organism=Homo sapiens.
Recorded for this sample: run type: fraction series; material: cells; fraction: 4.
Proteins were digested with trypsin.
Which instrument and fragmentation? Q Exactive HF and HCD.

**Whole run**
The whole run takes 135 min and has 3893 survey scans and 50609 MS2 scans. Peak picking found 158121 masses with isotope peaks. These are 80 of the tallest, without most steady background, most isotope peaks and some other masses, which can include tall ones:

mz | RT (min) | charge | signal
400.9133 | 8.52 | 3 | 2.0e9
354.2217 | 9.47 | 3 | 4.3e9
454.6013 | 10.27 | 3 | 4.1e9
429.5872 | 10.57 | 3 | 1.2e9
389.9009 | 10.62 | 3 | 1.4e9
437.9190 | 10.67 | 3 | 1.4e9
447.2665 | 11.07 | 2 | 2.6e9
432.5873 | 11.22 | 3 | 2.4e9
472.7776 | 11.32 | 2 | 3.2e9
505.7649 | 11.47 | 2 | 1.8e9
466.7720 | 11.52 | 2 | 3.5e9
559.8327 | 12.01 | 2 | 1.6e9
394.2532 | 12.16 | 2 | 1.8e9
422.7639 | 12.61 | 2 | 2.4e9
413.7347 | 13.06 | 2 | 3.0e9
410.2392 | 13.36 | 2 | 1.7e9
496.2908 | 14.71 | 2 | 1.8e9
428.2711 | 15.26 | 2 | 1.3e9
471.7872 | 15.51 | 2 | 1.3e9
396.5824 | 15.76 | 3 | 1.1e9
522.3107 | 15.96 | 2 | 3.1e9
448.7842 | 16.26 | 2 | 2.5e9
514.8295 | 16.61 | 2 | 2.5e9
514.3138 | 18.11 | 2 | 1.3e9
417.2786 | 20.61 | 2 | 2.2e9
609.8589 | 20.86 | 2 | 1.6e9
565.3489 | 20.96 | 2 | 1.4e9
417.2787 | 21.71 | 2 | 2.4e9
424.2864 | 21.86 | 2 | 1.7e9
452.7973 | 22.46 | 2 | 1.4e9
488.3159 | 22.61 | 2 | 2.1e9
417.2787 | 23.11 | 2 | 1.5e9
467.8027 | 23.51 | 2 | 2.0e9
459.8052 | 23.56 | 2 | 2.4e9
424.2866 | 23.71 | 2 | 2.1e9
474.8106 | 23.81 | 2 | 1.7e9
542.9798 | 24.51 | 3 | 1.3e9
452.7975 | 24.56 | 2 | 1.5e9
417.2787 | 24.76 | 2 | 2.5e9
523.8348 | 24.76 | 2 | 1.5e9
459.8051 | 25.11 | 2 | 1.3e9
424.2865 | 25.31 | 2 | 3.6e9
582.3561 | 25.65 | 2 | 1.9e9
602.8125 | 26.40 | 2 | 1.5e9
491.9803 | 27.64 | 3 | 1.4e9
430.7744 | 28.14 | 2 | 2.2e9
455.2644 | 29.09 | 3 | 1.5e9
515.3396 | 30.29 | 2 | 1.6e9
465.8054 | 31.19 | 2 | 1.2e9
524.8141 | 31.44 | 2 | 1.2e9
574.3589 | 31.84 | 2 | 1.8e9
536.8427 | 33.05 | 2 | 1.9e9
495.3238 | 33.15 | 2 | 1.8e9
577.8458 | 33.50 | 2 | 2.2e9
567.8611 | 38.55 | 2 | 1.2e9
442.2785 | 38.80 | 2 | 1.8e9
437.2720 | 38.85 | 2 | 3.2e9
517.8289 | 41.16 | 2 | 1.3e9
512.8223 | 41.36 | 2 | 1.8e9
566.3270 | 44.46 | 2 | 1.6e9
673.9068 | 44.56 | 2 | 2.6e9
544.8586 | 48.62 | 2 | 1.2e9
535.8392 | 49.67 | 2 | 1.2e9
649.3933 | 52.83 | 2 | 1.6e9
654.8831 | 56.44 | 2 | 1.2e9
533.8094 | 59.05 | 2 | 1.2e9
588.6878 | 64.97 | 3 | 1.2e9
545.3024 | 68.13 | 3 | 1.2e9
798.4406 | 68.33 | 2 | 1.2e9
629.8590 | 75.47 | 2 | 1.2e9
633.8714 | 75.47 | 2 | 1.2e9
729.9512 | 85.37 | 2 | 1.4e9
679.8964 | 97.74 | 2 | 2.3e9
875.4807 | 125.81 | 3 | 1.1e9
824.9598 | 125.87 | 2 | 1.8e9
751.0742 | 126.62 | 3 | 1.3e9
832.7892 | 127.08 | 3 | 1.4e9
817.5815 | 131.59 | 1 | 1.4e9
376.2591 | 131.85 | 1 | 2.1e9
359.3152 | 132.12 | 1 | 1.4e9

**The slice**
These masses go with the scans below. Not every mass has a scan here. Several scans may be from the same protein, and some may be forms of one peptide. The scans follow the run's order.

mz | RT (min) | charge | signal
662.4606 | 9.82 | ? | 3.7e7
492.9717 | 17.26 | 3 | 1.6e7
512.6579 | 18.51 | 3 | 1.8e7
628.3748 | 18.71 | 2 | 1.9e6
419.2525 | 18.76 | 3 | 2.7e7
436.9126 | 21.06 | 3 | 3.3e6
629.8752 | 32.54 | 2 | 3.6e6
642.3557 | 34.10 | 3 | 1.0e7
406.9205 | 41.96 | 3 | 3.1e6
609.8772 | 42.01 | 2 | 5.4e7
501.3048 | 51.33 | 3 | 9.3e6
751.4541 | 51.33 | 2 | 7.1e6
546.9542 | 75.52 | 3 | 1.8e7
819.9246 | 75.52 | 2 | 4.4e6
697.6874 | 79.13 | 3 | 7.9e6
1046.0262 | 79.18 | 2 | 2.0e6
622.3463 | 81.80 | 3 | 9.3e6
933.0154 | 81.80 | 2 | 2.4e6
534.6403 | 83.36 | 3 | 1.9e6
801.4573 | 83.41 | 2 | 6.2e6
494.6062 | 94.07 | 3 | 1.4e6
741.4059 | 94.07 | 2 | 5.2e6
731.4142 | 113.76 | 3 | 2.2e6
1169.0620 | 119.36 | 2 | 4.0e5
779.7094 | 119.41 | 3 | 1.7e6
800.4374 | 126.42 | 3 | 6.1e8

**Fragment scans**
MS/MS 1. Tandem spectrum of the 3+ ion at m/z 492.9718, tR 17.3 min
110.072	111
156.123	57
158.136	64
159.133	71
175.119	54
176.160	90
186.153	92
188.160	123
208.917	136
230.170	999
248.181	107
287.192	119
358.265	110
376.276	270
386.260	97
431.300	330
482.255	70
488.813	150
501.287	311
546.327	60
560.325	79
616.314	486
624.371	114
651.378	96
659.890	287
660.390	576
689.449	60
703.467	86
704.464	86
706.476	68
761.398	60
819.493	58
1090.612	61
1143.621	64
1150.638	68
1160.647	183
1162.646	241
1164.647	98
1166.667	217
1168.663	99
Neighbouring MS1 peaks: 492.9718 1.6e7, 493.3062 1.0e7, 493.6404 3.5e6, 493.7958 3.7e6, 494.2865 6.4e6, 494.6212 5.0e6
Peak identities:
- 230.17: intact tag
- 287.19: b1
- 358.27: a2
- 376.28: y1
- 386.26: b2
- 431.30: y3^2
- 488.81: y4^2
- 501.29: b3
- 546.33: y5^2
- 616.31: b4
Peptide candidates:
1) [+229.1629]-GVDDQK[+229.1629]K[+229.1629] 99%
From: Spliceosome-associated protein CWC15 homolog (CWC15, Q9P013)

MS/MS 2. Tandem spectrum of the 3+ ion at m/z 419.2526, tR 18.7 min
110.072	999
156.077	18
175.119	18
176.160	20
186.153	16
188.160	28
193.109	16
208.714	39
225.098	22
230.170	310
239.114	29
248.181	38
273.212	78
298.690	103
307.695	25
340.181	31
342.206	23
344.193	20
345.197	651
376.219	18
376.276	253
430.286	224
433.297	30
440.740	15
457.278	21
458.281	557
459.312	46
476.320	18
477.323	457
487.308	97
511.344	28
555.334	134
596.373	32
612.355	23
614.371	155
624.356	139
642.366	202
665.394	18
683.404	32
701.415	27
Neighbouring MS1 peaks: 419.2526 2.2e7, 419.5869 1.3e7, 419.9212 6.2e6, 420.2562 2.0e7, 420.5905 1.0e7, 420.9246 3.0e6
Peak identities:
- 110.07: H immonium
- 225.10: int. SH
- 230.17: intact tag
- 239.11: int. HT
- 298.69: y3-H2O^2
- 307.70: y3^2
- 342.21: y4-H2O^2
- 345.20: b1
- 376.28: y1
- 430.29: a2
- 440.74: b6^2
- 458.28: b2
- 459.31: y2-H2O
- 477.32: y2
- 555.33: b3
- 596.37: y3-H2O
- 614.37: a4
- 624.36: b4-H2O
- 642.37: b4
- 683.40: y4-H2O
- 701.42: y4
Peptide candidates:
1) [+229.1629]-DLPSHTK[+229.1629] 99%
From: Spliceosome-associated protein CWC15 homolog (CWC15, Q9P013)

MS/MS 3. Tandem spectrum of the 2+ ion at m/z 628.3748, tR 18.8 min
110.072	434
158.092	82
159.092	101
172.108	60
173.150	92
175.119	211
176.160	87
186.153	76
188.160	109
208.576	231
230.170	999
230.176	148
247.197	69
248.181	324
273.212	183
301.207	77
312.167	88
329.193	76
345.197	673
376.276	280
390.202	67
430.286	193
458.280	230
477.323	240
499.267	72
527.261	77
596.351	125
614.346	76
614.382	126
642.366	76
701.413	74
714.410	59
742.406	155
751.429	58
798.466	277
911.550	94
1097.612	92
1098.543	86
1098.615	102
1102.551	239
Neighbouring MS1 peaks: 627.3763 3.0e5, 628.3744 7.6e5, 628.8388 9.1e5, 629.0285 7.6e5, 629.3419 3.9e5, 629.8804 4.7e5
The same neutral mass as scan 2, in a different charge state and at about the same time. Recurring here: that scan's b1, b2, b4, y1, y2 and y4.
Peak identities:
- 110.07: H immonium
- 230.17: intact tag
- 345.20: b1
- 376.28: y1
- 430.29: a2
- 458.28: b2
- 477.32: y2
- 614.38: y3
- 642.37: b4
- 701.41: y4
- 798.47: y5
- 911.55: y6
Peptide candidates:
1) [+229.1629]-DLPSHTK[+229.1629] 99%
From: Spliceosome-associated protein CWC15 homolog (CWC15, Q9P013)

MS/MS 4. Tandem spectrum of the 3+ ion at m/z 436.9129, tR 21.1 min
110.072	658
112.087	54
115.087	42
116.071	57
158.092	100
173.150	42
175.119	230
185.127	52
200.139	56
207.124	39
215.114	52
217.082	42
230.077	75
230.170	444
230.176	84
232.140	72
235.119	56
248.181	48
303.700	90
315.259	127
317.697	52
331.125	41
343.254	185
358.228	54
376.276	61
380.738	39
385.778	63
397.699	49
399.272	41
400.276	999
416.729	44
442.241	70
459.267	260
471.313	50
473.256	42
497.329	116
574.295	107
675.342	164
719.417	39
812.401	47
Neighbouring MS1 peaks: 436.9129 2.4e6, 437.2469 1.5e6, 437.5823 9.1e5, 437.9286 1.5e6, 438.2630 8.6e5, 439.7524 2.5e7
Peak identities:
- 110.07: H immonium
- 112.09: R-NH3 immonium
- 158.09: y1-NH3
- 175.12: y1
- 207.12: int. PH-CO
- 215.11: y2-NH3
- 217.08: int. TD
- 230.08: int. DN
- 230.17: intact tag
- 232.14: y2
- 235.12: int. PH
- 315.26: a1
- 317.70: b4^2
- 331.13: int. TDN
- 343.25: b1
- 397.70: y7-H2O^2
- 400.28: b2
- 416.73: b6-H2O^2
- 442.24: y4-NH3
- 459.27: y4
- 497.33: b3
- 574.30: y5
- 675.34: y6
- 812.40: y7
Peptide candidates:
1) [+229.1629]-LGPHTDNIGR 99%
From: E3 ubiquitin-protein ligase TRIM65 (TRIM65, Q6PJ69)

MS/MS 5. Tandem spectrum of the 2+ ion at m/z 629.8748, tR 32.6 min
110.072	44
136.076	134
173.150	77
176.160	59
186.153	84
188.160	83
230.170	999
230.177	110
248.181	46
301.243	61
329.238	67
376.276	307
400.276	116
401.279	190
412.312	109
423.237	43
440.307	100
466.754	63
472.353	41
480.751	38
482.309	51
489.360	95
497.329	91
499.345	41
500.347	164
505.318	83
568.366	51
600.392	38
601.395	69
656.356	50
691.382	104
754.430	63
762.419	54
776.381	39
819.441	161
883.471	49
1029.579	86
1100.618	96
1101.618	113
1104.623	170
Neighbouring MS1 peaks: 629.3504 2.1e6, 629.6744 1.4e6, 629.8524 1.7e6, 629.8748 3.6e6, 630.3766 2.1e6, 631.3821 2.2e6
Peak identities:
- 230.17: intact tag
- 376.28: y1
- 412.31: a2
- 440.31: b2
- 497.33: b3
- 505.32: y2
- 568.37: b4
- 691.38: y4
- 754.43: b6
- 762.42: y5
- 819.44: y6
- 883.47: b7
Peptide candidates:
1) [+229.1629]-PIGAGEEK[+229.1629] 70%
2) other 30%
From: Threonine--tRNA ligase 1, cytoplasmic (TARS1, P26639), if the peptide is right

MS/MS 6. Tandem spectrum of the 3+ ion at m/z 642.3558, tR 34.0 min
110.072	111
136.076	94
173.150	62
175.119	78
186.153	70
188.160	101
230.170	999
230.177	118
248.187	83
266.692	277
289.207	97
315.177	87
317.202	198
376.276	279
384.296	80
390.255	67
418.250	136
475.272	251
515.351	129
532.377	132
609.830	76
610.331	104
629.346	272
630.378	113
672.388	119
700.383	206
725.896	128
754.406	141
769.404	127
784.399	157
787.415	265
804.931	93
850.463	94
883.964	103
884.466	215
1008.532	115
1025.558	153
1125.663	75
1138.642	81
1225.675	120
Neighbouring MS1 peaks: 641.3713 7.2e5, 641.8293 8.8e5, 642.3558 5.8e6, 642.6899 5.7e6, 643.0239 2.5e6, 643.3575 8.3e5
Peak identities:
- 136.08: Y immonium
- 230.17: intact tag
- 266.69: y2^2
- 289.21: a1
- 317.20: b1
- 376.28: y1
- 390.26: a2
- 418.25: b2
- 475.27: b3
- 515.35: y2-NH3
- 532.38: y2
- 629.35: b5
- 630.38: y3-NH3
- 672.39: a6
- 700.38: b6
- 725.90: y12^2
- 754.41: y13^2
- 769.40: b7-H2O
- 787.42: b7
- 804.93: y14^2
- 850.46: y5-NH3
- 1008.53: y7-NH3
- 1025.56: y7
- 1138.64: y8
- 1225.68: y9
Peptide candidates:
1) [+229.1629]-STGPGASLGTGYDRK[+229.1629] 99%
From: Claudin-3 (CLDN3, O15551)

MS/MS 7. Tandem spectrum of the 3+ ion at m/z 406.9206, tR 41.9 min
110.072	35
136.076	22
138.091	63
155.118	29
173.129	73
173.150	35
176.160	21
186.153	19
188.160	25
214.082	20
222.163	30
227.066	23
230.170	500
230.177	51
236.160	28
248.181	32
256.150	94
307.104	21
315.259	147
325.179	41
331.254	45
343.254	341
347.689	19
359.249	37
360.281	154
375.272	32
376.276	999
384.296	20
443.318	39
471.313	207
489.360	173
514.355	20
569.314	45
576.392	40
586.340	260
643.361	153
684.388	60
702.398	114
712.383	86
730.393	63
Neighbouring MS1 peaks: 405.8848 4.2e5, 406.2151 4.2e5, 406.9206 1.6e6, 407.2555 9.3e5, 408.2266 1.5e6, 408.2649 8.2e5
Peak identities:
- 230.17: intact tag
- 315.26: a1
- 343.25: b1
- 359.25: y1-NH3
- 376.28: y1
- 443.32: a2
- 471.31: b2
- 489.36: y2
- 569.31: b3-NH3
- 576.39: y3
- 586.34: b3
- 643.36: b4
- 702.40: a5
- 712.38: b5-H2O
- 730.39: b5
Peptide candidates:
1) [+229.1629]-LQDGSIK[+229.1629] 99%
From: Protein-L-isoaspartate(D-aspartate) O-methyltransferase (PCMT1, P22061)

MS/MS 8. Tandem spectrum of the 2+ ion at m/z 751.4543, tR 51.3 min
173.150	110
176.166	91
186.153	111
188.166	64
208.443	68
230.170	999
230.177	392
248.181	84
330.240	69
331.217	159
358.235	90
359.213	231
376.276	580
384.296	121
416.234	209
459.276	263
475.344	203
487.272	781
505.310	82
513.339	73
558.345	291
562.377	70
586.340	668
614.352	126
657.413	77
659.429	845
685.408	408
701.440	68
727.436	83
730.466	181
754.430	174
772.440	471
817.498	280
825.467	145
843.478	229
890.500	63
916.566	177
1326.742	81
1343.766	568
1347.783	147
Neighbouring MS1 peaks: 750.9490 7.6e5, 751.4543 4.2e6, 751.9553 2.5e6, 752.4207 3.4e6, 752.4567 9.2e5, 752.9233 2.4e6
Peak identities:
- 230.17: intact tag
- 331.22: a1
- 359.21: b1
- 376.28: y1
- 416.23: b2
- 459.28: a3
- 475.34: y2
- 487.27: b3
- 558.35: a4
- 562.38: y3
- 586.34: b4
- 657.41: a5
- 659.43: y4
- 685.41: b5
- 730.47: y5
- 754.43: b6-H2O
- 772.44: b6
- 817.50: y6
- 825.47: b7-H2O
- 843.48: b7
- 916.57: y7
Peptide candidates:
1) [+229.1629]-EGAVVSAPSVK[+229.1629] 99%
From: Protein scribble homolog (SCRIB, Q14160)

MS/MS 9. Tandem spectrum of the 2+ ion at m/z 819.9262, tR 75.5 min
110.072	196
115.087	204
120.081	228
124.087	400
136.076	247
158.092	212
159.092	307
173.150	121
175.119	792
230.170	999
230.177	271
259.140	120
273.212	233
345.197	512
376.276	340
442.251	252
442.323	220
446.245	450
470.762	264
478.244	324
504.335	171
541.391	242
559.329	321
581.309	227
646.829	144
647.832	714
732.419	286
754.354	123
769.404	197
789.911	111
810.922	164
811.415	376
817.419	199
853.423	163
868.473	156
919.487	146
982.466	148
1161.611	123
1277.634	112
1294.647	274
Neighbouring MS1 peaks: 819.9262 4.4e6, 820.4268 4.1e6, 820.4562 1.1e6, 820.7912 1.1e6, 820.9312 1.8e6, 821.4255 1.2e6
Peak identities:
- 120.08: F immonium
- 158.09: y1-NH3
- 175.12: y1
- 230.17: intact tag
- 259.14: y2-NH3
- 345.20: b1
- 478.24: y4
- 581.31: b8^2
- 646.83: b9^2
- 647.83: y11^2
- 754.35: y6
- 769.40: b5-NH3
- 810.92: p-H2O^2
- 811.42: p-NH3^2
- 853.42: y7
- 868.47: b6-NH3
- 982.47: y8
- 1161.61: b8
- 1277.63: y11-NH3
- 1294.65: y11
Peptide candidates:
1) [+229.1629]-DGVREVFEMATR 99%
From: Transforming protein RhoA (RHOA, P61586)

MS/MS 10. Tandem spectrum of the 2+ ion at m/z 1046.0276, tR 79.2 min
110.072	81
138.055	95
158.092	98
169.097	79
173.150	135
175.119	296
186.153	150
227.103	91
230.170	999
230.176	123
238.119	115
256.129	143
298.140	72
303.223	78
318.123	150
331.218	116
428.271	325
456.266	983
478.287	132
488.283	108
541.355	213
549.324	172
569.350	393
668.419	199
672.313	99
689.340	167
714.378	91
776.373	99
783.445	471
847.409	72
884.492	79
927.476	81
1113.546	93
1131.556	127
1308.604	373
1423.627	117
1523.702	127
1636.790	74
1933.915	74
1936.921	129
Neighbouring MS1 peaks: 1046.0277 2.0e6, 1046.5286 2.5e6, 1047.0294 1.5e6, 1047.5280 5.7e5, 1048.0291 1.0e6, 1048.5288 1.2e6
Peak identities:
- 158.09: y1-NH3
- 169.10: int. PA
- 175.12: y1
- 230.17: intact tag
- 238.12: int. ASP-H2O
- 256.13: int. ASP
- 318.12: y2-NH3
- 428.27: a2
- 456.27: b2
- 541.36: a3
- 569.35: b3
- 668.42: b4
- 672.31: y6-NH3
- 689.34: y6
- 776.37: y7
- 783.45: b5
- 847.41: y8
- 884.49: b6
- 1113.55: b8-H2O
- 1131.56: b8
- 1308.60: y12
- 1423.63: y13
Peptide candidates:
1) [+229.1629]-PEIVDTC[+57.0215]SLASPASVC[+57.0215]R 99%
From: Leukotriene A-4 hydrolase (LTA4H, P09960)
Probable co-eluting peptide: [+229.1629]-TFAYTNHTVLPEALER/2 at m/z 1046.06, with b2 478.29, y4 488.28, b3 549.32, y6 714.38, b6 927.48

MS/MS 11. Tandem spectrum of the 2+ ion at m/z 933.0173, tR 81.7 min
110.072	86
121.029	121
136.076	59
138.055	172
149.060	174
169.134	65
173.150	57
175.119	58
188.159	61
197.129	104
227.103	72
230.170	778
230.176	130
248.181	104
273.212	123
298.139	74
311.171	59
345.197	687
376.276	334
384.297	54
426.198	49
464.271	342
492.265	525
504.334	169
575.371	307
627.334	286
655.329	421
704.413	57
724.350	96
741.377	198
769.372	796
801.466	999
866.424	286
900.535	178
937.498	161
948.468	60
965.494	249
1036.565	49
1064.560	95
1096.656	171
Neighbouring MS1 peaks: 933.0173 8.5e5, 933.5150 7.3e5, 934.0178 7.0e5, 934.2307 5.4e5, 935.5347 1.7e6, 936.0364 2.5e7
Peak identities:
- 136.08: Y immonium
- 169.13: int. PV-CO
- 197.13: int. PV
- 227.10: int. PE
- 230.17: intact tag
- 298.14: int. PEA
- 311.17: int. NPV
- 345.20: b1
- 376.28: y1
- 426.20: int. PEAQ
- 464.27: a2
- 492.27: b2
- 504.33: y2
- 575.37: y3
- 627.33: a3
- 655.33: b3
- 704.41: y4
- 741.38: a4
- 769.37: b4
- 801.47: y5
- 866.42: b5
- 900.54: y6
- 937.50: a6
- 948.47: b6-NH3
- 965.49: b6
- 1036.57: a7
- 1064.56: b7
- 1096.66: y8
Peptide candidates:
1) [+229.1629]-DFYNPVVPEAQK[+229.1629] 99%
From: Claudin-3 (CLDN3, O15551)

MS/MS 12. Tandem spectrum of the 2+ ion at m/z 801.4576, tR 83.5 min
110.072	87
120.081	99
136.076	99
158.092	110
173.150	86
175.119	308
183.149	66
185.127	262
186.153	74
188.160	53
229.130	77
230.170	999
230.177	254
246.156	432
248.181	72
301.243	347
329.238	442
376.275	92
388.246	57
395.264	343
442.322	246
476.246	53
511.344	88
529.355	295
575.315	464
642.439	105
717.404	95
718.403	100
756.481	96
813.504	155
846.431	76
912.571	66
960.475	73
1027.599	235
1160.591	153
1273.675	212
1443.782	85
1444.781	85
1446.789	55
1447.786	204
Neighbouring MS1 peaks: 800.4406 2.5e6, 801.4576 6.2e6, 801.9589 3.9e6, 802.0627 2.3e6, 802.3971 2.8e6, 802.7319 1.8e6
Peak identities:
- 158.09: y1-NH3
- 175.12: y1
- 229.13: y2-NH3
- 230.17: intact tag
- 246.16: y2
- 301.24: a1
- 329.24: b1
- 442.32: b2
- 476.25: y4
- 511.34: b3-H2O
- 529.36: b3
- 575.32: y5
- 642.44: b4
- 756.48: b5
- 813.50: b6
- 846.43: y8
- 912.57: b7
- 960.48: y9
- 1027.60: b8
- 1160.59: y11
- 1273.68: y12
Peptide candidates:
1) [+229.1629]-VLSINGVDVTEAR 99%
From: Protein scribble homolog (SCRIB, Q14160)

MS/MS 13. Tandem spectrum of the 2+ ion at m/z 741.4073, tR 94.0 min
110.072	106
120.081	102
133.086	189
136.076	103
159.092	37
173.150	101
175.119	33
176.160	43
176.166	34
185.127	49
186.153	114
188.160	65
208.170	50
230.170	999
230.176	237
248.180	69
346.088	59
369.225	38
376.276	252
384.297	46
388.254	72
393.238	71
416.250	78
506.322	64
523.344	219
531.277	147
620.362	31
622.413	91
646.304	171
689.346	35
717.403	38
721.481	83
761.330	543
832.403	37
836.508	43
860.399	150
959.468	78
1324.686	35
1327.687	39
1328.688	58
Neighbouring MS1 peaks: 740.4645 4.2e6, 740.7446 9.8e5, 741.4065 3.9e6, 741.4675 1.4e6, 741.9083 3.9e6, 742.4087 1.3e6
Peak identities:
- 120.08: F immonium
- 159.09: W immonium
- 230.17: intact tag
- 346.09: int. DDD
- 376.28: y1
- 388.25: a1
- 416.25: b1
- 506.32: y2-NH3
- 523.34: y2
- 531.28: b2
- 622.41: y3
- 646.30: b3
- 721.48: y4
- 761.33: b4
- 832.40: a5
- 836.51: y5
- 860.40: b5
- 959.47: b6
Peptide candidates:
1) [+229.1629]-WDDDVVFK[+229.1629] 99%
From: Spliceosome-associated protein CWC15 homolog (CWC15, Q9P013)

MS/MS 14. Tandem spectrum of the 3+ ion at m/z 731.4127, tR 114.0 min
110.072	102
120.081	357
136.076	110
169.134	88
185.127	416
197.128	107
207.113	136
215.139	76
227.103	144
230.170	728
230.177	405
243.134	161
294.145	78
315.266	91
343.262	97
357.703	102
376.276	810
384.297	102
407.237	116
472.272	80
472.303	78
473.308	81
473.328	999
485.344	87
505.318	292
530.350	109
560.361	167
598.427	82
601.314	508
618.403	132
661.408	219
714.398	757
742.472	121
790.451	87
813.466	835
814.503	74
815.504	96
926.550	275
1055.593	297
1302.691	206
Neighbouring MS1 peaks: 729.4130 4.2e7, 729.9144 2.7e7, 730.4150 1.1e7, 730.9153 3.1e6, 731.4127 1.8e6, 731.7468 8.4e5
Peak identities:
- 120.08: F immonium
- 215.14: int. EI-CO
- 230.17: intact tag
- 243.13: int. EI
- 376.28: y1
- 472.27: b2
- 473.33: y2
- 560.36: y3
- 601.31: b3
- 661.41: y4
- 714.40: b4
- 790.45: y5
- 813.47: b5
- 926.55: b6
- 1055.59: b7
Peptide candidates:
1) [+229.1629]-NQEIVIEISFETSPK[+229.1629] 99%
From: Leukotriene A-4 hydrolase (LTA4H, P09960)

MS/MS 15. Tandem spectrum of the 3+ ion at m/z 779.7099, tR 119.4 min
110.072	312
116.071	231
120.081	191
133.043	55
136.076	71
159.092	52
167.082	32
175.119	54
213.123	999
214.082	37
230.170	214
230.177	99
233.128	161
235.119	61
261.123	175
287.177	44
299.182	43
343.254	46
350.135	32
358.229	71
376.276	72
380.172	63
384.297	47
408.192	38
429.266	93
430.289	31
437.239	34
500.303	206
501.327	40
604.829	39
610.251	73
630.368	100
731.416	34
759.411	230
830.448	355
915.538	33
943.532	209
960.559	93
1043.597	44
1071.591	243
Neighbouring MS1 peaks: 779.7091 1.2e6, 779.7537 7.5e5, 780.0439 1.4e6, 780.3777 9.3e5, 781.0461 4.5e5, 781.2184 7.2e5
Peak identities:
- 110.07: H immonium
- 116.07: y1
- 120.08: F immonium
- 133.04: C(cam) immonium
- 136.08: Y immonium
- 213.12: y2
- 230.17: intact tag
- 233.13: int. PY-CO
- 235.12: int. HP
- 261.12: int. PY
- 343.25: b1
- 350.14: int. FSD
- 408.19: int. PYF
- 430.29: b2
- 501.33: b3
- 604.83: b9^2
- 610.25: int. PYFSD
- 630.37: b4
- 731.42: a5
- 759.41: b5
- 830.45: b6
- 915.54: a7
- 943.53: b7
- 1043.60: a8
- 1071.59: b8
Peptide candidates:
1) [+229.1629]-ISAEEALQHPYFSDFC[+57.0215]PP 99%
From: Cyclin-dependent kinase 5 (CDK5, Q00535)

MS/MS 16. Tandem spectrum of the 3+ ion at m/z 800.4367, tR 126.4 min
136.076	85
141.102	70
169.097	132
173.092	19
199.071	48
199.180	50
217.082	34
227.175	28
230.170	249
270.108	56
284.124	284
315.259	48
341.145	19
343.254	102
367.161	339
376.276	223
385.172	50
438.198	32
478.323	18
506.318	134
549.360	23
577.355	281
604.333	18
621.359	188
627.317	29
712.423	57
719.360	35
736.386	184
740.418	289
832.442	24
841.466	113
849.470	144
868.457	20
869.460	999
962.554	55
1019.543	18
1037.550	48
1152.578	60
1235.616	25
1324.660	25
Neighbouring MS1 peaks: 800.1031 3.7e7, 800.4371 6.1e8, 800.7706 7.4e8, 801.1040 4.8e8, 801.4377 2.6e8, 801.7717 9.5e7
Peak identities:
- 136.08: Y immonium
- 141.10: int. PA-CO
- 169.10: int. PA
- 173.09: int. TA
- 199.07: int. DT-H2O
- 199.18: int. LL-CO
- 217.08: int. DT
- 227.18: int. LL
- 230.17: intact tag
- 284.12: int. PAD
- 315.26: a1
- 343.25: b1
- 376.28: y1
- 385.17: int. PADT
- 478.32: a2
- 506.32: b2
- 549.36: a3
- 577.36: b3
- 604.33: y3-NH3
- 621.36: y3
- 712.42: a4
- 719.36: y4-NH3
- 736.39: y4
- 740.42: b4
- 832.44: y5-NH3
- 841.47: a5
- 849.47: y5
- 869.46: b5
- 962.55: y6
- 1019.54: b7-H2O
- 1037.55: b7
- 1152.58: b8
- 1235.62: b9-H2O
- 1324.66: b10
Peptide candidates:
1) [+229.1629]-LYAYEPADTALLLDNMK[+229.1629] 99%
From: Anterior gradient protein 2 homolog (AGR2, O95994)

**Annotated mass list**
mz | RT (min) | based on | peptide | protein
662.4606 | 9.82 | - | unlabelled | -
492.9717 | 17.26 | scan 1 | [+229.1629]-GVDDQK[+229.1629]K[+229.1629] | CWC15
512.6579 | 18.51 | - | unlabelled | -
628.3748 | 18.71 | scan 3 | [+229.1629]-DLPSHTK[+229.1629] | CWC15
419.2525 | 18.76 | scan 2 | [+229.1629]-DLPSHTK[+229.1629] | CWC15
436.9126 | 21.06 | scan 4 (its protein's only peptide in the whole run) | [+229.1629]-LGPHTDNIGR | TRIM65 (rests on one peptide)
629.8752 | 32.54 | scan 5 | [+229.1629]-PIGAGEEK[+229.1629] (uncertain) | TARS1, if the peptide is right
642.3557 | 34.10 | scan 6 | [+229.1629]-STGPGASLGTGYDRK[+229.1629] | CLDN3
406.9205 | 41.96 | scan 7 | [+229.1629]-LQDGSIK[+229.1629] | PCMT1
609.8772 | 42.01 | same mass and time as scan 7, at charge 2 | [+229.1629]-LQDGSIK[+229.1629] | PCMT1
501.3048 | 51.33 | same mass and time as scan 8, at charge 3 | [+229.1629]-EGAVVSAPSVK[+229.1629] | SCRIB
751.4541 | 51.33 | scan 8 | [+229.1629]-EGAVVSAPSVK[+229.1629] | SCRIB
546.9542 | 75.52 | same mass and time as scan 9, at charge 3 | [+229.1629]-DGVREVFEMATR | RHOA
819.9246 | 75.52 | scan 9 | [+229.1629]-DGVREVFEMATR | RHOA
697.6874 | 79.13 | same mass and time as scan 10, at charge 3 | [+229.1629]-PEIVDTC[+57.0215]SLASPASVC[+57.0215]R | LTA4H
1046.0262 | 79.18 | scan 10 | [+229.1629]-PEIVDTC[+57.0215]SLASPASVC[+57.0215]R | LTA4H
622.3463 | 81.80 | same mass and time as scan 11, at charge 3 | [+229.1629]-DFYNPVVPEAQK[+229.1629] | CLDN3
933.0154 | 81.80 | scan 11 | [+229.1629]-DFYNPVVPEAQK[+229.1629] | CLDN3
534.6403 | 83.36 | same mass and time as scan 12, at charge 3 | [+229.1629]-VLSINGVDVTEAR | SCRIB
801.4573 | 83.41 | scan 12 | [+229.1629]-VLSINGVDVTEAR | SCRIB
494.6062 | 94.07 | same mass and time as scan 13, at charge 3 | [+229.1629]-WDDDVVFK[+229.1629] | CWC15
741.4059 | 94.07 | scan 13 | [+229.1629]-WDDDVVFK[+229.1629] | CWC15
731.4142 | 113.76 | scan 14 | [+229.1629]-NQEIVIEISFETSPK[+229.1629] | LTA4H
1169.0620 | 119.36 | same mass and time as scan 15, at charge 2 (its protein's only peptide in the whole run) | [+229.1629]-ISAEEALQHPYFSDFC[+57.0215]PP | CDK5 (rests on one peptide)
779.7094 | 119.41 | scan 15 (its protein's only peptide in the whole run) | [+229.1629]-ISAEEALQHPYFSDFC[+57.0215]PP | CDK5 (rests on one peptide)
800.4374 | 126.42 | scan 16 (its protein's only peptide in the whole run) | [+229.1629]-LYAYEPADTALLLDNMK[+229.1629] | AGR2 (rests on one peptide)

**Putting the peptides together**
- Scans 1, 2, 3 and 13: 3 peptides of Spliceosome-associated protein CWC15 homolog (CWC15, Q9P013). These scans cover residues 34-40, 188-195 and 200-206 of its 229 residues.
- Scans 6 and 11: 2 peptides of Claudin-3 (CLDN3, O15551). These scans cover residues 145-156 and 203-217 of its 220 residues.
- Scans 8 and 12: 2 peptides of Protein scribble homolog (SCRIB, Q14160). These scans cover residues 695-705 and 915-927 of its 1655 residues.
- Scans 10 and 14: 2 peptides of Leukotriene A-4 hydrolase (LTA4H, P09960). These scans cover residues 2-18 and 98-112 of its 611 residues.